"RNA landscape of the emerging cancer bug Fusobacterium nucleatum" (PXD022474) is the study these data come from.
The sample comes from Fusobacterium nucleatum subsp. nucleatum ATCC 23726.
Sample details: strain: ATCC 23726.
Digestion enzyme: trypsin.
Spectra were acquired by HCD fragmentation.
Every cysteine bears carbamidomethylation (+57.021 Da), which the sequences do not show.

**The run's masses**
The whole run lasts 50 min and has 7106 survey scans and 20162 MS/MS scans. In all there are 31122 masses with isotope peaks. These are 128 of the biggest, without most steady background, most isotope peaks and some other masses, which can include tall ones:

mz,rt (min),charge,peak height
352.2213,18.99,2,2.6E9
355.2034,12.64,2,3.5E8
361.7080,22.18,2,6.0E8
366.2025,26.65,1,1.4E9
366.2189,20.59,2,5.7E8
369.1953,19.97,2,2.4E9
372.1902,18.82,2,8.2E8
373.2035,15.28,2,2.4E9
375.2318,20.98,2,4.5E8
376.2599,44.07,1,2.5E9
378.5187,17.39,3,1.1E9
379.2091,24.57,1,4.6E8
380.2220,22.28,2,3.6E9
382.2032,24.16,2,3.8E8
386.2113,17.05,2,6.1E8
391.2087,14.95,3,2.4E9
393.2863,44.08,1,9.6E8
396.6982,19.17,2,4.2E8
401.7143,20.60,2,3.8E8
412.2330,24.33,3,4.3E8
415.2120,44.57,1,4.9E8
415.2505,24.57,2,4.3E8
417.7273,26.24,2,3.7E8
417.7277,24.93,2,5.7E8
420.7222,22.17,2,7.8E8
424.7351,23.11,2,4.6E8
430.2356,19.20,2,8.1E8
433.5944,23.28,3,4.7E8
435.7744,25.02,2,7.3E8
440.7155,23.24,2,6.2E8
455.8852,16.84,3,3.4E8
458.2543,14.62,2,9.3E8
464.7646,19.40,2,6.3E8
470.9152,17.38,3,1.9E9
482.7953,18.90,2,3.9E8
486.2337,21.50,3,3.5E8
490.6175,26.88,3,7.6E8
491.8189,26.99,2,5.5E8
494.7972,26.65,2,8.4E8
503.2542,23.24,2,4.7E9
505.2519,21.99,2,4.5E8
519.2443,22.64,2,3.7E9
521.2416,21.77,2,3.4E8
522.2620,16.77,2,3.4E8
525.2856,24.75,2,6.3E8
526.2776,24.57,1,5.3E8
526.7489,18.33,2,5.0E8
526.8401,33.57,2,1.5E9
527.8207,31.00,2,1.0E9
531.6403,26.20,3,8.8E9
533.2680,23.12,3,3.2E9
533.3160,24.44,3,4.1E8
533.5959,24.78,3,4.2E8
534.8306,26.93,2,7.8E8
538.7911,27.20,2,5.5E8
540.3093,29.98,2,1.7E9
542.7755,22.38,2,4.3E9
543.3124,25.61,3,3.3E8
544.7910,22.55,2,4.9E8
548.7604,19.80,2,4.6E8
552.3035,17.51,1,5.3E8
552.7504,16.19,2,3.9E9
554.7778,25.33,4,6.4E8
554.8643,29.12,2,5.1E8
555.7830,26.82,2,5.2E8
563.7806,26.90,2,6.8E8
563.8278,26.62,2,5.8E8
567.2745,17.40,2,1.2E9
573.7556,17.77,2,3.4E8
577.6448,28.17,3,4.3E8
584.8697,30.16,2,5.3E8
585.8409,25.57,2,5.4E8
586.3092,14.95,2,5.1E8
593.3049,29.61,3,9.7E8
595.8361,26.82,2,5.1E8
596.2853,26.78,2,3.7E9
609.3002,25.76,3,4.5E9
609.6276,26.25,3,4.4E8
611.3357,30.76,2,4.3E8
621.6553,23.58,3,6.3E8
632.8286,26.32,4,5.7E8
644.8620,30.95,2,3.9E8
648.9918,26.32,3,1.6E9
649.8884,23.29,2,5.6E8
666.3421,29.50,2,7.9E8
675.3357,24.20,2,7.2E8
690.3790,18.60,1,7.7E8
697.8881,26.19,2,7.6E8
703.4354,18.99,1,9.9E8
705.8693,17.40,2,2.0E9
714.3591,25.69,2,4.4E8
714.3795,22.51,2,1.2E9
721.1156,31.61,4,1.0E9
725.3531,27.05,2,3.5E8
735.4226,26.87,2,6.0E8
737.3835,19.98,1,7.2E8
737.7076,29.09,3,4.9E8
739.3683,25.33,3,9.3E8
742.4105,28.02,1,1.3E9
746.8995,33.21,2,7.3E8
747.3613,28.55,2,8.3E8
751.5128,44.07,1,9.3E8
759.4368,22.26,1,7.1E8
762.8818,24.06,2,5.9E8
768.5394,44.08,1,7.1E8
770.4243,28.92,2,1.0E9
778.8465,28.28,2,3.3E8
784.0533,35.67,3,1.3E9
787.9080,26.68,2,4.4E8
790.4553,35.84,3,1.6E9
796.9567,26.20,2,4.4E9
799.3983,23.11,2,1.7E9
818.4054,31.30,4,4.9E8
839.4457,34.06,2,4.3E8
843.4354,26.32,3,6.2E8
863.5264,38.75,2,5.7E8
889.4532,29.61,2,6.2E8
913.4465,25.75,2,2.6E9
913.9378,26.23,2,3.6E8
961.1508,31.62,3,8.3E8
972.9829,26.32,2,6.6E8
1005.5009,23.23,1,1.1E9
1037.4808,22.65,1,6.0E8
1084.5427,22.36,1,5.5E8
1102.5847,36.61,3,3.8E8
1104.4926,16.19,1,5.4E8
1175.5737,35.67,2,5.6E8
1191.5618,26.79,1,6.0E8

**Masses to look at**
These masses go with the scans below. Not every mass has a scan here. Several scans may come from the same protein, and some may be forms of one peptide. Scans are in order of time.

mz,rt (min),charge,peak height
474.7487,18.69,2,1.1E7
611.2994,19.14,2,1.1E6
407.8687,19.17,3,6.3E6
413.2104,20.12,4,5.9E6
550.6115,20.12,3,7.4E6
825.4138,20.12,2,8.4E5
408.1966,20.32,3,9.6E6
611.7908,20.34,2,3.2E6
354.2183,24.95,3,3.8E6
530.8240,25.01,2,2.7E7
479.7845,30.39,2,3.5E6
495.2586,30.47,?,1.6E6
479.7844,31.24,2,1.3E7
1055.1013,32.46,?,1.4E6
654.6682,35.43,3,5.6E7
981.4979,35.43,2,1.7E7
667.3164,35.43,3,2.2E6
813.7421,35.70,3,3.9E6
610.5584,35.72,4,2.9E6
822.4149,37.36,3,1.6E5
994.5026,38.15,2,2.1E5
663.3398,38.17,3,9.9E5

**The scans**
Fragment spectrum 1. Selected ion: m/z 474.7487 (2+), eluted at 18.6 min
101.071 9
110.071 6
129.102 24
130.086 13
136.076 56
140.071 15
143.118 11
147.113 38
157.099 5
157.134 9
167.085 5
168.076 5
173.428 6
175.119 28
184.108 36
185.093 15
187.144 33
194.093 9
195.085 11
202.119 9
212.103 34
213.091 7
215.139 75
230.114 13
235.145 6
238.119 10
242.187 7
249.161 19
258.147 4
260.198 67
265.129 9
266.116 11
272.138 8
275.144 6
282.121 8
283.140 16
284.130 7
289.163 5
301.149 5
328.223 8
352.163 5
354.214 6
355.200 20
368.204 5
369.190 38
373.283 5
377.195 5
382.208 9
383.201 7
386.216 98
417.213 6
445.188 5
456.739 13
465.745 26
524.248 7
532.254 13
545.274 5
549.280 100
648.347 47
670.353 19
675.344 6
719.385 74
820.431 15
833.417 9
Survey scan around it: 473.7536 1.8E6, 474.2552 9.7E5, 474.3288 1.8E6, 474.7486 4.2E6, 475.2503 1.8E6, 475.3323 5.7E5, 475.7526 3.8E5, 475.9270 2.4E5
Proposed peptide: QTAVYPNR
Confidence: 99%
Alternative assignments: none close
Peaks accounted for:
549.280 y4
386.216 y3
719.385 y6
136.076 imm(Y)
648.347 y5
369.190 y3-NH3
212.103 b2-H2O
175.119 y1
465.745 prec-H2O++
283.140 b3-H2O
820.431 y7
230.114 b2
532.254 y4-NH3
101.071 a1
382.208 b4-H2O
202.119 a2
272.138 y2-NH3
213.091 b2-NH3
275.144 y4++
545.274 b5-H2O
289.163 y2
368.204 y3-H2O
301.149 b3

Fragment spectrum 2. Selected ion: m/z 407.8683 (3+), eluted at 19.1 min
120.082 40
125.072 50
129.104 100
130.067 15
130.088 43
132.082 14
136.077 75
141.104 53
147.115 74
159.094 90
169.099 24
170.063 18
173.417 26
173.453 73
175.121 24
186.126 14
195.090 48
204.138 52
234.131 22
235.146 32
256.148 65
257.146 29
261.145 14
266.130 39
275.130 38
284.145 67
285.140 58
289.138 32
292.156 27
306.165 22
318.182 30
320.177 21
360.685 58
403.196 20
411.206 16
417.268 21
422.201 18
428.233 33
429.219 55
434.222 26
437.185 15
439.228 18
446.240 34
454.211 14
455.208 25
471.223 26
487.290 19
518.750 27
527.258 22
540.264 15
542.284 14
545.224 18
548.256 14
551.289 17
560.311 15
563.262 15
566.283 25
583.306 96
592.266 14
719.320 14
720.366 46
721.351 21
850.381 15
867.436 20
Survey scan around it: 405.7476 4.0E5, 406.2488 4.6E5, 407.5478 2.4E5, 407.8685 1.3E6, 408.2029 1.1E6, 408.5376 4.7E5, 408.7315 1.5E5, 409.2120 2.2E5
Proposed peptide: APWFHHQNGK
Confidence: 99%
Alternative assignments: none close
Peaks accounted for:
129.104 y1-H2O
583.306 y5
159.094 imm(W)
147.115 y1
360.685 y6++
429.219 y4-NH3
141.104 a2
204.138 y2
720.366 y6
130.088 y1-NH3
120.082 imm(F)
446.240 y4
428.233 y4-H2O
318.182 y3
292.156 y5++
518.750 y8-NH3++
434.222 y7++
471.223 internal WFH
566.283 y5-NH3
169.099 b2
527.258 y8++
867.436 y7
422.201 internal FHH
186.126 y2-H2O

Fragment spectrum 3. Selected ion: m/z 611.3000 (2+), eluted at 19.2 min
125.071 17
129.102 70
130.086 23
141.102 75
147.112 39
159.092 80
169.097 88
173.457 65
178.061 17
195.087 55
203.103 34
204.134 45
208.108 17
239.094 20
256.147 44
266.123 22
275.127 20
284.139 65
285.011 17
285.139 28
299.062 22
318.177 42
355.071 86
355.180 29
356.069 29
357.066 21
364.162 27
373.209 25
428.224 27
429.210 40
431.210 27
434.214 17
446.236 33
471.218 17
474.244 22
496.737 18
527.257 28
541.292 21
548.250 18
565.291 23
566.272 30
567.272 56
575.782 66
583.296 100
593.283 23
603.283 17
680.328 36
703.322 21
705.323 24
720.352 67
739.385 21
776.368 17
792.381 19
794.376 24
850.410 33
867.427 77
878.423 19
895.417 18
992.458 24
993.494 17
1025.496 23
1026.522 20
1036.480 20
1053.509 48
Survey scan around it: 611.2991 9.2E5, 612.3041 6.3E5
Same neutral mass as scan 2, in a different charge state and at about the same time. Recurring here: scan 2's y2, y3, y4, y5, y6, y7, y7++ and y8++.
Proposed peptide: APWFHHQNGK
Confidence: 99%
Alternative assignments: none close
Peaks accounted for:
583.296 y5
169.097 b2
159.092 imm(W)
867.427 y7
141.102 a2
129.102 y1-H2O
720.352 y6
575.782 y9++
284.139 internal PW
567.272 y9-NH3++
1053.509 y8
204.134 y2
256.147 internal PW-CO
318.177 y3
429.210 y4-NH3
147.112 y1
446.236 y4
850.410 y7-NH3
566.272 y5-NH3
355.180 b3
527.257 y8++
428.224 y4-H2O
431.210 internal PWF
705.323 internal PWFHH
130.086 y1-NH3
266.123 internal HQ
703.322 y6-NH3
275.127 internal HH
1036.480 y8-NH3
776.368 b6
471.218 internal WFH
434.214 y7++

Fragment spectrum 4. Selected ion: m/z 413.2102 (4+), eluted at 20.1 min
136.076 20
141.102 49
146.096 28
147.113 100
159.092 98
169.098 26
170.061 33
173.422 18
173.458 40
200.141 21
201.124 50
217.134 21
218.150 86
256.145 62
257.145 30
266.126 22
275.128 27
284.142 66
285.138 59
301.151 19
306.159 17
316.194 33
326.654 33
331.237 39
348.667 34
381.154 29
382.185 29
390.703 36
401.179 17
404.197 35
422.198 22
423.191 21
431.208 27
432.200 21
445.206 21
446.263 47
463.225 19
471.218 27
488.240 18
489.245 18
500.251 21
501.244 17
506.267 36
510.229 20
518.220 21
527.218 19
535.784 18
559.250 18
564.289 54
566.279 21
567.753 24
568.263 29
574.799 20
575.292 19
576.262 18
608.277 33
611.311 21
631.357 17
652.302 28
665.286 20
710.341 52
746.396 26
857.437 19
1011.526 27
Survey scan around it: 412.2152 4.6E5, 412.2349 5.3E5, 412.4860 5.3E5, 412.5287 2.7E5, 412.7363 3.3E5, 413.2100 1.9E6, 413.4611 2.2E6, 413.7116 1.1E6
Relative to scan 3, the neutral mass is about 428.23 Da heavier. Shared peaks include scan 3's b2 and y1. Moved by the same mass: that scan's y5 to 1011.526 (y9 here).
Proposed peptide: APWFHHQN(deam)GKDIAK
Confidence: 98%
Alternative assignments: none close
Peaks accounted for:
147.113 y1
159.092 imm(W)
218.150 y2
201.124 y2-NH3
141.102 a2
446.263 y4
331.237 y3
506.267 y9++
316.194 y6++
608.277 internal WFHH
381.154 internal HQN(deam)
1011.526 y9
431.208 internal PWF
471.218 internal WFH
169.098 b2
422.198 internal FHH
200.141 y2-H2O
566.279 y10-NH3++
574.799 y10++
510.229 b8++
301.151 internal N(deam)GK
857.437 y8-NH3

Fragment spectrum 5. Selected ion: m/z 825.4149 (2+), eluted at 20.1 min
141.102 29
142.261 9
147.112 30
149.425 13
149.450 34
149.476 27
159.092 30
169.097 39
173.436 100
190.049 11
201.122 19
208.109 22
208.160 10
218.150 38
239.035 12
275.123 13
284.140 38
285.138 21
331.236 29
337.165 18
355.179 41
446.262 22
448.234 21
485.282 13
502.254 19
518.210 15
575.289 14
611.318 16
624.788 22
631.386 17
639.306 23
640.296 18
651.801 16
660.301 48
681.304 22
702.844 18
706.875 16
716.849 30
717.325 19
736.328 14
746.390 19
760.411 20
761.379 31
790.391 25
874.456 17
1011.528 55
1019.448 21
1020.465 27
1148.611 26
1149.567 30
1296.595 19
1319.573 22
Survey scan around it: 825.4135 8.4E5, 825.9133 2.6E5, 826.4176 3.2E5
The same neutral mass as scan 4, at another charge and at about the same time. Shared peaks include that scan's b2, y1, y2, y3, y4 and y9.
Proposed peptide: APWFHHQN(deam)GKDIAK
Confidence: 98%
Alternative assignments: none close
Peaks accounted for:
1011.528 y9
660.301 b11++
355.179 b3
169.097 b2
284.140 internal PW
218.150 y2
716.849 b12++
147.112 y1
159.092 imm(W)
141.102 a2
331.236 y3
639.306 b5
446.262 y4
1319.573 b11
285.138 internal FH
1019.448 b8
201.122 y2-NH3
746.390 y7
502.254 b4
337.165 b3-H2O
631.386 y6
874.456 y8
518.210 internal HHQN(deam)

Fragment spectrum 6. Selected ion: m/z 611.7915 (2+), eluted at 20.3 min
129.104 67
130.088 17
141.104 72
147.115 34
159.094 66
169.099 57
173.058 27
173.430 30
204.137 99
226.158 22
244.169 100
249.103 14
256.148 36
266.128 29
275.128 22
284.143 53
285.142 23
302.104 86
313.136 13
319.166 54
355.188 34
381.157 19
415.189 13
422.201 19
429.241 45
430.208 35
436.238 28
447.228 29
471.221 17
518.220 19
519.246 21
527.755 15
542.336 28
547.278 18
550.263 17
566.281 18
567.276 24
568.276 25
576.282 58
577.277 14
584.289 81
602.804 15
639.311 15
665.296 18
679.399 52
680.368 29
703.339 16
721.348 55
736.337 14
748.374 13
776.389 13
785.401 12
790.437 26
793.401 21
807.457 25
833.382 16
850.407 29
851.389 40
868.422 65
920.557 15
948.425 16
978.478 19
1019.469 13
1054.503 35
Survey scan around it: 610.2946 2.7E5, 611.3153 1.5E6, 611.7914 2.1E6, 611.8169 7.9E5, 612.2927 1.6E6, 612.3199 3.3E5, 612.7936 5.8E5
Relative to scan 3, the neutral mass is about 0.98 Da heavier. The peaks in common include scan 3's b2, b3, y1 and y2. Moved by the same mass: scan 3's y3 to 319.166, y4 to 447.228, y5 to 584.289, y6 to 721.348, y7 to 868.422.
Proposed peptide: APWFHHQN(deam)GK
Confidence: 99%
Alternative assignments: none close
Peaks accounted for:
204.137 y2
584.289 y5
141.104 a2
129.104 y1-H2O
159.094 imm(W)
868.422 y7
576.282 y9++
169.099 b2
721.348 y6
319.166 y3
851.389 y7-NH3
1054.503 y8
147.115 y1
355.188 b3
447.228 y4
568.276 internal PWFH
519.246 y8-NH3++
422.201 internal FHH
381.157 internal HQN(deam)
518.220 internal HHQN(deam)
550.263 internal FHHQ
471.221 internal WFH
130.088 y1-NH3
639.311 b5
527.755 y8++
602.804 prec-H2O++
1019.469 b8

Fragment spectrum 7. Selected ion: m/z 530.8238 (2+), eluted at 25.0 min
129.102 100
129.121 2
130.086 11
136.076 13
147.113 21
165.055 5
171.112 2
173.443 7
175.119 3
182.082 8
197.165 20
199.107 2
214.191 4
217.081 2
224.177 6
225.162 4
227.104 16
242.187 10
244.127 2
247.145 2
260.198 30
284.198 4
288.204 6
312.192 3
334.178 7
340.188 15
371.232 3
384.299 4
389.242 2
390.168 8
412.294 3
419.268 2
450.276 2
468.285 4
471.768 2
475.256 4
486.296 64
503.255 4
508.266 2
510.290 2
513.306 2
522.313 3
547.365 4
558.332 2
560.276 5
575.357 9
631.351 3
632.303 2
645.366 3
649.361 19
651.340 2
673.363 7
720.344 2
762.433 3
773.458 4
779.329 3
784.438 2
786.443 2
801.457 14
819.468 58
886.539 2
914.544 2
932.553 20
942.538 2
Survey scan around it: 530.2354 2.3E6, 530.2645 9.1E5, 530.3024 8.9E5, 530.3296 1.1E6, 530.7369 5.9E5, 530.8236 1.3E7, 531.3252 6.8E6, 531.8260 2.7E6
Proposed peptide: KIGIYPEIK
Confidence: 99%
Alternative assignments: none close
Peaks accounted for:
129.102 y1-H2O
486.296 y4
819.468 y7
260.198 y2
147.113 y1
932.553 y8
649.361 y5
227.104 internal PE
340.188 internal PEI
801.457 b7
136.076 imm(Y)
130.086 y1-NH3
242.187 b2
575.357 b5
390.168 internal YPE
334.178 internal GIY
224.177 b2-H2O
214.191 a2
468.285 y4-H2O
547.365 a5
773.458 a7
284.198 internal IGI
225.162 b2-NH3
384.299 a4
503.255 internal IYPE
631.351 y5-H2O
371.232 y3-H2O
412.294 b4
762.433 y6
522.313 prec-NH3++
389.242 y3
784.438 b7-NH3
914.544 b8
199.107 internal PE-CO
558.332 b5-NH3
171.112 internal IG
886.539 a8

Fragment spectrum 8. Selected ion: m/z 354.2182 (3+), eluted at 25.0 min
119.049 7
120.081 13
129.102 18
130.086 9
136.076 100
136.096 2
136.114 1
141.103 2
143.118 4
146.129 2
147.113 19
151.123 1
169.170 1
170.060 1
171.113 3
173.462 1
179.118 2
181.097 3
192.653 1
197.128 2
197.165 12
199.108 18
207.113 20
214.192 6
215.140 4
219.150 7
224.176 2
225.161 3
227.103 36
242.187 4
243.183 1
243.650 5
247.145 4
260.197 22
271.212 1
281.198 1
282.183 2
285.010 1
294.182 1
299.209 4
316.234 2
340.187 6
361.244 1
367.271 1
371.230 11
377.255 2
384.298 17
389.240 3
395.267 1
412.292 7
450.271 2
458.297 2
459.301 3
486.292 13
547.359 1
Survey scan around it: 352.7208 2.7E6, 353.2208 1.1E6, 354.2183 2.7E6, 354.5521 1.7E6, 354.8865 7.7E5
The same neutral mass as scan 7, at another charge and at about the same time. The peaks in common include scan 7's b2, b4, y1, y2, y3 and y4.
Proposed peptide: KIGIYPEIK
Confidence: 99%
Alternative assignments: none close
Peaks accounted for:
136.076 imm(Y)
227.103 internal PE
260.197 y2
147.113 y1
129.102 y1-H2O
199.108 internal PE-CO
384.298 a4
486.292 y4
371.230 y3-H2O
130.086 y1-NH3
412.292 b4
214.192 a2
340.187 internal PEI
243.650 y4++
242.187 b2
143.118 internal IG-CO
299.209 b3
389.240 y3
225.161 b2-NH3
171.113 internal IG
282.183 b3-NH3
224.176 b2-H2O
141.103 b3-H2O++
281.198 b3-H2O
395.267 b4-NH3
271.212 a3

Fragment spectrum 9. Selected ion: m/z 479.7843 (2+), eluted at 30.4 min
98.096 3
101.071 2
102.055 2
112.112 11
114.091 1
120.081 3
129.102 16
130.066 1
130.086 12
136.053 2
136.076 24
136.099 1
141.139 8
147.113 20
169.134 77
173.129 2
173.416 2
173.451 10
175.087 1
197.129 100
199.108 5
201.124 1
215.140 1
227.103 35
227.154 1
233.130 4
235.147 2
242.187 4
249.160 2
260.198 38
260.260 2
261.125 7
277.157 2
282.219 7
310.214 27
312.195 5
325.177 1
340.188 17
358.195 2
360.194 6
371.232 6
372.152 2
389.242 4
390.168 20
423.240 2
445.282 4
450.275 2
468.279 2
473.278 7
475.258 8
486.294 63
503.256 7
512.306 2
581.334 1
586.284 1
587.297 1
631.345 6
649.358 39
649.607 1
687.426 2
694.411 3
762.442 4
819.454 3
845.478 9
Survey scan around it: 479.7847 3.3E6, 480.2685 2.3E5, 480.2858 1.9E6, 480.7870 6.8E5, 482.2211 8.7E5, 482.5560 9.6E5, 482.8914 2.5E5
Proposed peptide: no confident match

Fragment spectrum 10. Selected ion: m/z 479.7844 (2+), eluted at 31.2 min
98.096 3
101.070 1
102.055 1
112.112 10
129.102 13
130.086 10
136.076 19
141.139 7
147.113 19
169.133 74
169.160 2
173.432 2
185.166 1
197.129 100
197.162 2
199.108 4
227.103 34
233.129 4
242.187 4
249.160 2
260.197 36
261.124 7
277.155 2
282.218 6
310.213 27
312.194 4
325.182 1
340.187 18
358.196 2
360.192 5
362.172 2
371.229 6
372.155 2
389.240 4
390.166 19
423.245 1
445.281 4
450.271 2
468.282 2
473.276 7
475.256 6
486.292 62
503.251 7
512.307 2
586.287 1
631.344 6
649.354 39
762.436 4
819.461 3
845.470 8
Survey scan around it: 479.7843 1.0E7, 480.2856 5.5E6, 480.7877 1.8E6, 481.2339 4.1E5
Relative to scan 8, this peptide measures about 102.08 Da lighter. Shared peaks include scan 8's y1, y2, y3 and y4. Moved by the same mass: that scan's b3 to 197.129 (b2 here), b4 to 310.213 (b3 here).
Proposed peptide: (+26)-IGIYPEIK
Confidence: 90%
Alternative assignments: none close
Peaks accounted for:
197.129 b2
169.133 a2
486.292 y4
649.354 y5
260.197 y2
227.103 internal PE
310.213 b3
390.166 internal YPE
147.113 y1
136.076 imm(Y)
340.187 internal PEI
129.102 y1-H2O
112.112 a1
130.086 y1-NH3
503.251 internal IYPE
261.124 internal YP
473.276 b4
631.344 y5-H2O
371.229 y3-H2O
282.218 a3
199.108 internal PE-CO
233.129 internal YP-CO
242.187 y2-H2O
389.240 y3
445.281 a4
762.436 y6
819.461 y7
249.160 internal IY-CO
468.282 y4-H2O
372.155 internal YPE-H2O
277.155 internal IY
102.055 imm(E)
325.182 y5++

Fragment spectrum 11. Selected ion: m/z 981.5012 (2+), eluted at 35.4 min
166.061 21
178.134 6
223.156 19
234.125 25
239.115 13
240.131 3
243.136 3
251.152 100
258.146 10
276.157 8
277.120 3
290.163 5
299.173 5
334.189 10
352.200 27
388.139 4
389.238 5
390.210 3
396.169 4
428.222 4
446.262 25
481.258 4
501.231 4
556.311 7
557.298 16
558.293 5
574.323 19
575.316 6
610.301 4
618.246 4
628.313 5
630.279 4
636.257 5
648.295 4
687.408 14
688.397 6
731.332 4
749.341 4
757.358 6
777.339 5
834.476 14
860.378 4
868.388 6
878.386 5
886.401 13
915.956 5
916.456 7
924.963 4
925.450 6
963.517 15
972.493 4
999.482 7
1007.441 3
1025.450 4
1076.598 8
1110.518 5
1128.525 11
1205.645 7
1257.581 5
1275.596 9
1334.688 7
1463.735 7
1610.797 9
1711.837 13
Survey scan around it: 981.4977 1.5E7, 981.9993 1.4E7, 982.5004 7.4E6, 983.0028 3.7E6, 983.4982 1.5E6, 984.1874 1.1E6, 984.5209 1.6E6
Proposed peptide: LHTFEEEIEFIQGLEK
Confidence: 99%
Alternative assignments: none close
Peaks accounted for:
251.152 b2
352.200 b3
446.262 y4
223.156 a2
574.323 y5
557.298 y5-NH3
963.517 y8
687.408 y6
834.476 y7
1711.837 y14
239.115 internal HT
886.401 b7
1128.525 b9
334.189 b3-H2O
258.146 y2-H2O
1610.797 y13
1275.596 b10
276.157 y2
1076.598 y9
999.482 b8
1334.688 y11
916.456 y15-NH3++
556.311 y5-H2O
1205.645 y10
1463.735 y12
868.388 b7-H2O
757.358 b6
628.313 b5
1257.581 b10-H2O
915.956 y15-H2O++
389.238 y3
299.173 internal IQG
1110.518 b9-H2O
972.493 prec-H2O++
924.963 y15++
610.301 b5-H2O
388.139 internal EEE
481.258 b4-H2O
277.120 internal FE
243.136 internal EI

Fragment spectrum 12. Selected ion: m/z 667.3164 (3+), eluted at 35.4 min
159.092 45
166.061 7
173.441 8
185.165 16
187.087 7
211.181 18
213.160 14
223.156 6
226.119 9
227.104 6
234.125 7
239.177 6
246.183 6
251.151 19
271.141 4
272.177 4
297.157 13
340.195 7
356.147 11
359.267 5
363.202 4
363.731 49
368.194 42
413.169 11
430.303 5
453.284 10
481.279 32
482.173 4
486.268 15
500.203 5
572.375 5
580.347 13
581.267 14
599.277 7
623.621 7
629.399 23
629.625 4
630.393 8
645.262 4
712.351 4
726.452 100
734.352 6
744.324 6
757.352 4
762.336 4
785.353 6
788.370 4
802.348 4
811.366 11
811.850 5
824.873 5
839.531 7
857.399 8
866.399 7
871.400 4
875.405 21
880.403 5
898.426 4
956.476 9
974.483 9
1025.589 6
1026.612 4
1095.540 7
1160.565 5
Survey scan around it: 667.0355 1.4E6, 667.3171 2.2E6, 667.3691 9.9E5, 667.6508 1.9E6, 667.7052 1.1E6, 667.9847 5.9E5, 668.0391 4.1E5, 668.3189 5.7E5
Proposed peptide: unknown

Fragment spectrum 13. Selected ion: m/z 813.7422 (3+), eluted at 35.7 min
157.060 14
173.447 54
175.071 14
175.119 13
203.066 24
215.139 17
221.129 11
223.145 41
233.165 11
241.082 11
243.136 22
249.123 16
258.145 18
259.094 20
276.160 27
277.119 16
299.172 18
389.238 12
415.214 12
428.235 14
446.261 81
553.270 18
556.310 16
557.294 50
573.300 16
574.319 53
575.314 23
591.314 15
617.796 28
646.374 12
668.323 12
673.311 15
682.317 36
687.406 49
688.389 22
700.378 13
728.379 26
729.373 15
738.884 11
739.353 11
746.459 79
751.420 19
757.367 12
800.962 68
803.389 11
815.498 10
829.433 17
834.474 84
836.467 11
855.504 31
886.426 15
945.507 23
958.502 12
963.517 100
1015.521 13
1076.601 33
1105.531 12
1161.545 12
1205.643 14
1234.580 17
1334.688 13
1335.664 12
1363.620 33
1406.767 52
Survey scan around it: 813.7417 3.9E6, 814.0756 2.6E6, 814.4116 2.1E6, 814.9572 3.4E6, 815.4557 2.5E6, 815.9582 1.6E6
Relative to scan 11, the neutral mass is about 477.22 Da heavier. Shared peaks include that scan's y4, y5, y6, y7, y8, y9, y10 and y11. Shifted by that mass: that scan's b2 to 728.379 (b6 here), b3 to 829.433 (b7 here), b5 to 1105.531 (b9 here), b6 to 1234.580 (b10 here), b7 to 1363.620 (b11 here).
Proposed peptide: SDFKLHTFEEEIEFIQGLEK
Confidence: 99%
Alternative assignments: none close
Peaks accounted for:
963.517 y8
834.474 y7
446.261 y4
574.319 y5
557.294 y5-NH3
687.406 y6
682.317 b11++
1076.601 y9
1363.620 b11
617.796 b10++
276.160 y2
728.379 b6
203.066 b2
945.507 y8-H2O
243.136 internal EI
259.094 internal EE
299.172 internal IQG
258.145 y2-H2O
553.270 b9++
829.433 b7
215.139 internal EI-CO
1234.580 b10
573.300 b5-H2O
556.310 y5-H2O
249.123 internal TF
277.119 internal FE
591.314 b5
673.311 b11-H2O++
175.071 a2
1205.643 y10
1334.688 y11
700.378 a6
389.238 y3
1105.531 b9
415.214 b7++
221.129 internal TF-CO
803.389 b13++
241.082 internal EE-H2O

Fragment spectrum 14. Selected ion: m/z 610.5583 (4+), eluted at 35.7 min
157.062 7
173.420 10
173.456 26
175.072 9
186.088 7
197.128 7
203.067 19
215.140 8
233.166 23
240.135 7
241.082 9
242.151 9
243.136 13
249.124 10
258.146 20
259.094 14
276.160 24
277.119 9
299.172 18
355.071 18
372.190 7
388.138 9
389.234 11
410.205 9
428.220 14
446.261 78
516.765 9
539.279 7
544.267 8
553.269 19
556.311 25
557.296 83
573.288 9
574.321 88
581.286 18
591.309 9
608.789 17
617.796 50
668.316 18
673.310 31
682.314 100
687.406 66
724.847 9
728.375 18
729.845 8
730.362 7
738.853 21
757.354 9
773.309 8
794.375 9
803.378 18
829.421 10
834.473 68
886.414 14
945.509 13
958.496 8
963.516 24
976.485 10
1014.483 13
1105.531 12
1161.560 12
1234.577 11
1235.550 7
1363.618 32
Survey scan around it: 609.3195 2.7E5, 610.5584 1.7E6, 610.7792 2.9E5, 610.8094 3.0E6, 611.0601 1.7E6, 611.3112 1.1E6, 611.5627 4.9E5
The same neutral mass as scan 13, in a different charge state and at about the same time. Recurring here: scan 13's b11, b11++, b13++, y4, y5, y6, y7 and y8.
Proposed peptide: SDFKLHTFEEEIEFIQGLEK
Confidence: 99%
Alternative assignments: none close
Peaks accounted for:
682.314 b11++
574.321 y5
557.296 y5-NH3
446.261 y4
834.473 y7
687.406 y6
617.796 b10++
1363.618 b11
673.310 b11-H2O++
556.311 y5-H2O
963.516 y8
738.853 b12++
258.146 y2-H2O
553.269 b9++
203.067 b2
299.172 internal IQG
728.375 b6
803.378 b13++
608.789 b10-H2O++
259.094 internal EE
945.509 y8-H2O
243.136 internal EI
1105.531 b9
1234.577 b10
976.485 b8
249.124 internal TF
829.421 b7
242.151 internal IQ
591.309 b5
388.138 internal EEE
241.082 internal EE-H2O
277.119 internal FE
175.072 a2
794.375 b13-H2O++
729.845 b12-H2O++
215.140 internal EI-CO
544.267 b9-H2O++
186.088 internal QG

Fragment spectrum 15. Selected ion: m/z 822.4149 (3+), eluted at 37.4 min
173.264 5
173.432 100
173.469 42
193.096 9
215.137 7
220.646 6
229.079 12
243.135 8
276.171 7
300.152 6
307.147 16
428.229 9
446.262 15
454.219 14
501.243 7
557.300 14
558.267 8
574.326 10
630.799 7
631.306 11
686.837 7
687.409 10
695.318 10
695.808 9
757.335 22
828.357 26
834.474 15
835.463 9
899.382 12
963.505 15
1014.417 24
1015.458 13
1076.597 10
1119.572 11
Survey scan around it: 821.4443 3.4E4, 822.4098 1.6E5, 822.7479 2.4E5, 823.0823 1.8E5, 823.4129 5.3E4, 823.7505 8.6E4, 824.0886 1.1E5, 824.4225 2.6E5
Proposed peptide: (+26)-SDFKLHTFEEEIEFIQGLEK
Confidence: 35%
Alternative assignments: none close
Peaks accounted for:
963.505 y8
446.262 y4
834.474 y7
557.300 y5-NH3
229.079 b2
631.306 b10++ iso1
1076.597 y9
687.409 y6
574.326 y5
695.318 b11++
428.229 b7++
630.799 b10++

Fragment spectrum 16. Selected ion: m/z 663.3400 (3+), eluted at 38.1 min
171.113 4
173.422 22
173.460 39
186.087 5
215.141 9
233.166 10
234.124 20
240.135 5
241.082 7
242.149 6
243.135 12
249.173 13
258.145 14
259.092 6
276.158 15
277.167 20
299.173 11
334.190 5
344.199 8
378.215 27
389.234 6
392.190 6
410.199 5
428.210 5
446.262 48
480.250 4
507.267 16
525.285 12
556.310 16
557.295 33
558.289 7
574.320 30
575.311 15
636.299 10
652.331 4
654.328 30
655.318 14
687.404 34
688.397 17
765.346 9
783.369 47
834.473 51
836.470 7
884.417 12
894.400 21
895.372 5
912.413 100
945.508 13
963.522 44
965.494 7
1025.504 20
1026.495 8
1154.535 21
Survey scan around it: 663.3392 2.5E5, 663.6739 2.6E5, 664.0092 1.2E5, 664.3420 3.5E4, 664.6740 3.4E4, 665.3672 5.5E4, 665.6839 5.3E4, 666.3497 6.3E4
Relative to scan 11, this peptide measures about 26.01 Da heavier. Recurring here: scan 11's y2, y3, y4, y5, y6, y7 and y8. Shifted by that mass: that scan's b2 to 277.167, b3 to 378.215, b5 to 654.328, b6 to 783.369, b7 to 912.413.
Proposed peptide: (+26)-LHTFEEEIEFIQGLEK
Confidence: 85%
Alternative assignments: none close
Peaks accounted for:
912.413 b7
834.473 y7
446.262 y4
783.369 b6
963.522 y8
687.404 y6
557.295 y5-NH3
654.328 b5
574.320 y5
378.215 b3
894.400 b7-H2O
1154.535 b9
1025.504 b8
277.167 b2
507.267 b4-H2O
556.310 y5-H2O
276.158 y2
258.145 y2-H2O
945.508 y8-H2O
249.173 a2
884.417 a7
525.285 b4
243.135 internal EI
299.173 internal IQG
215.141 internal EI-CO
765.346 b6-H2O
344.199 y6++
241.082 internal EE-H2O
392.190 b6++
259.092 internal EE
389.234 y3
242.149 internal IQ
186.087 internal QG
171.113 internal GL

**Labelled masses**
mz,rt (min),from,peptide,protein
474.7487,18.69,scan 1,QTAVYPNR,glpQ
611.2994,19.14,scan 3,APWFHHQNGK,glpQ
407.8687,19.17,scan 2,APWFHHQNGK,glpQ
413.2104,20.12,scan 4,APWFHHQN(deam)GKDIAK,glpQ
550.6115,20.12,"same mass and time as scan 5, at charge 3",APWFHHQN(deam)GKDIAK,glpQ
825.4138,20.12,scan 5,APWFHHQN(deam)GKDIAK,glpQ
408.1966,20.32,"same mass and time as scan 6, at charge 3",APWFHHQN(deam)GK,glpQ
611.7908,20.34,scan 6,APWFHHQN(deam)GK,glpQ
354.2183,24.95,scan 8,KIGIYPEIK,glpQ
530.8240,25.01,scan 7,KIGIYPEIK,glpQ
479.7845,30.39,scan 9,unknown,-
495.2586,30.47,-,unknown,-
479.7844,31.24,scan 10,(+26)-IGIYPEIK,glpQ
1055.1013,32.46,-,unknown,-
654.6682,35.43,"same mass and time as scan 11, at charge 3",LHTFEEEIEFIQGLEK,glpQ
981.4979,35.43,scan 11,LHTFEEEIEFIQGLEK,glpQ
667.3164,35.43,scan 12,unknown,-
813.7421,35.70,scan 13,SDFKLHTFEEEIEFIQGLEK,glpQ
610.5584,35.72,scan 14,SDFKLHTFEEEIEFIQGLEK,glpQ
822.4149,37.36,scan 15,(+26)-SDFKLHTFEEEIEFIQGLEK (only a guess),"glpQ, if the peptide is right"
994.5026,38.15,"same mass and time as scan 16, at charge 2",(+26)-LHTFEEEIEFIQGLEK,glpQ
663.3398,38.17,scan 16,(+26)-LHTFEEEIEFIQGLEK,glpQ

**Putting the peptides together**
- Scans 1, 2, 3, 4, 5, 6, 7, 8, 10, 11, 13, 14 and 16: 7 peptides of glycerophosphodiester phosphodiesterase (glpQ, D5REY0). These scans cover residues 122-129, 135-154 and 159-181 of its 357 residues. Scan 15 may belong here too.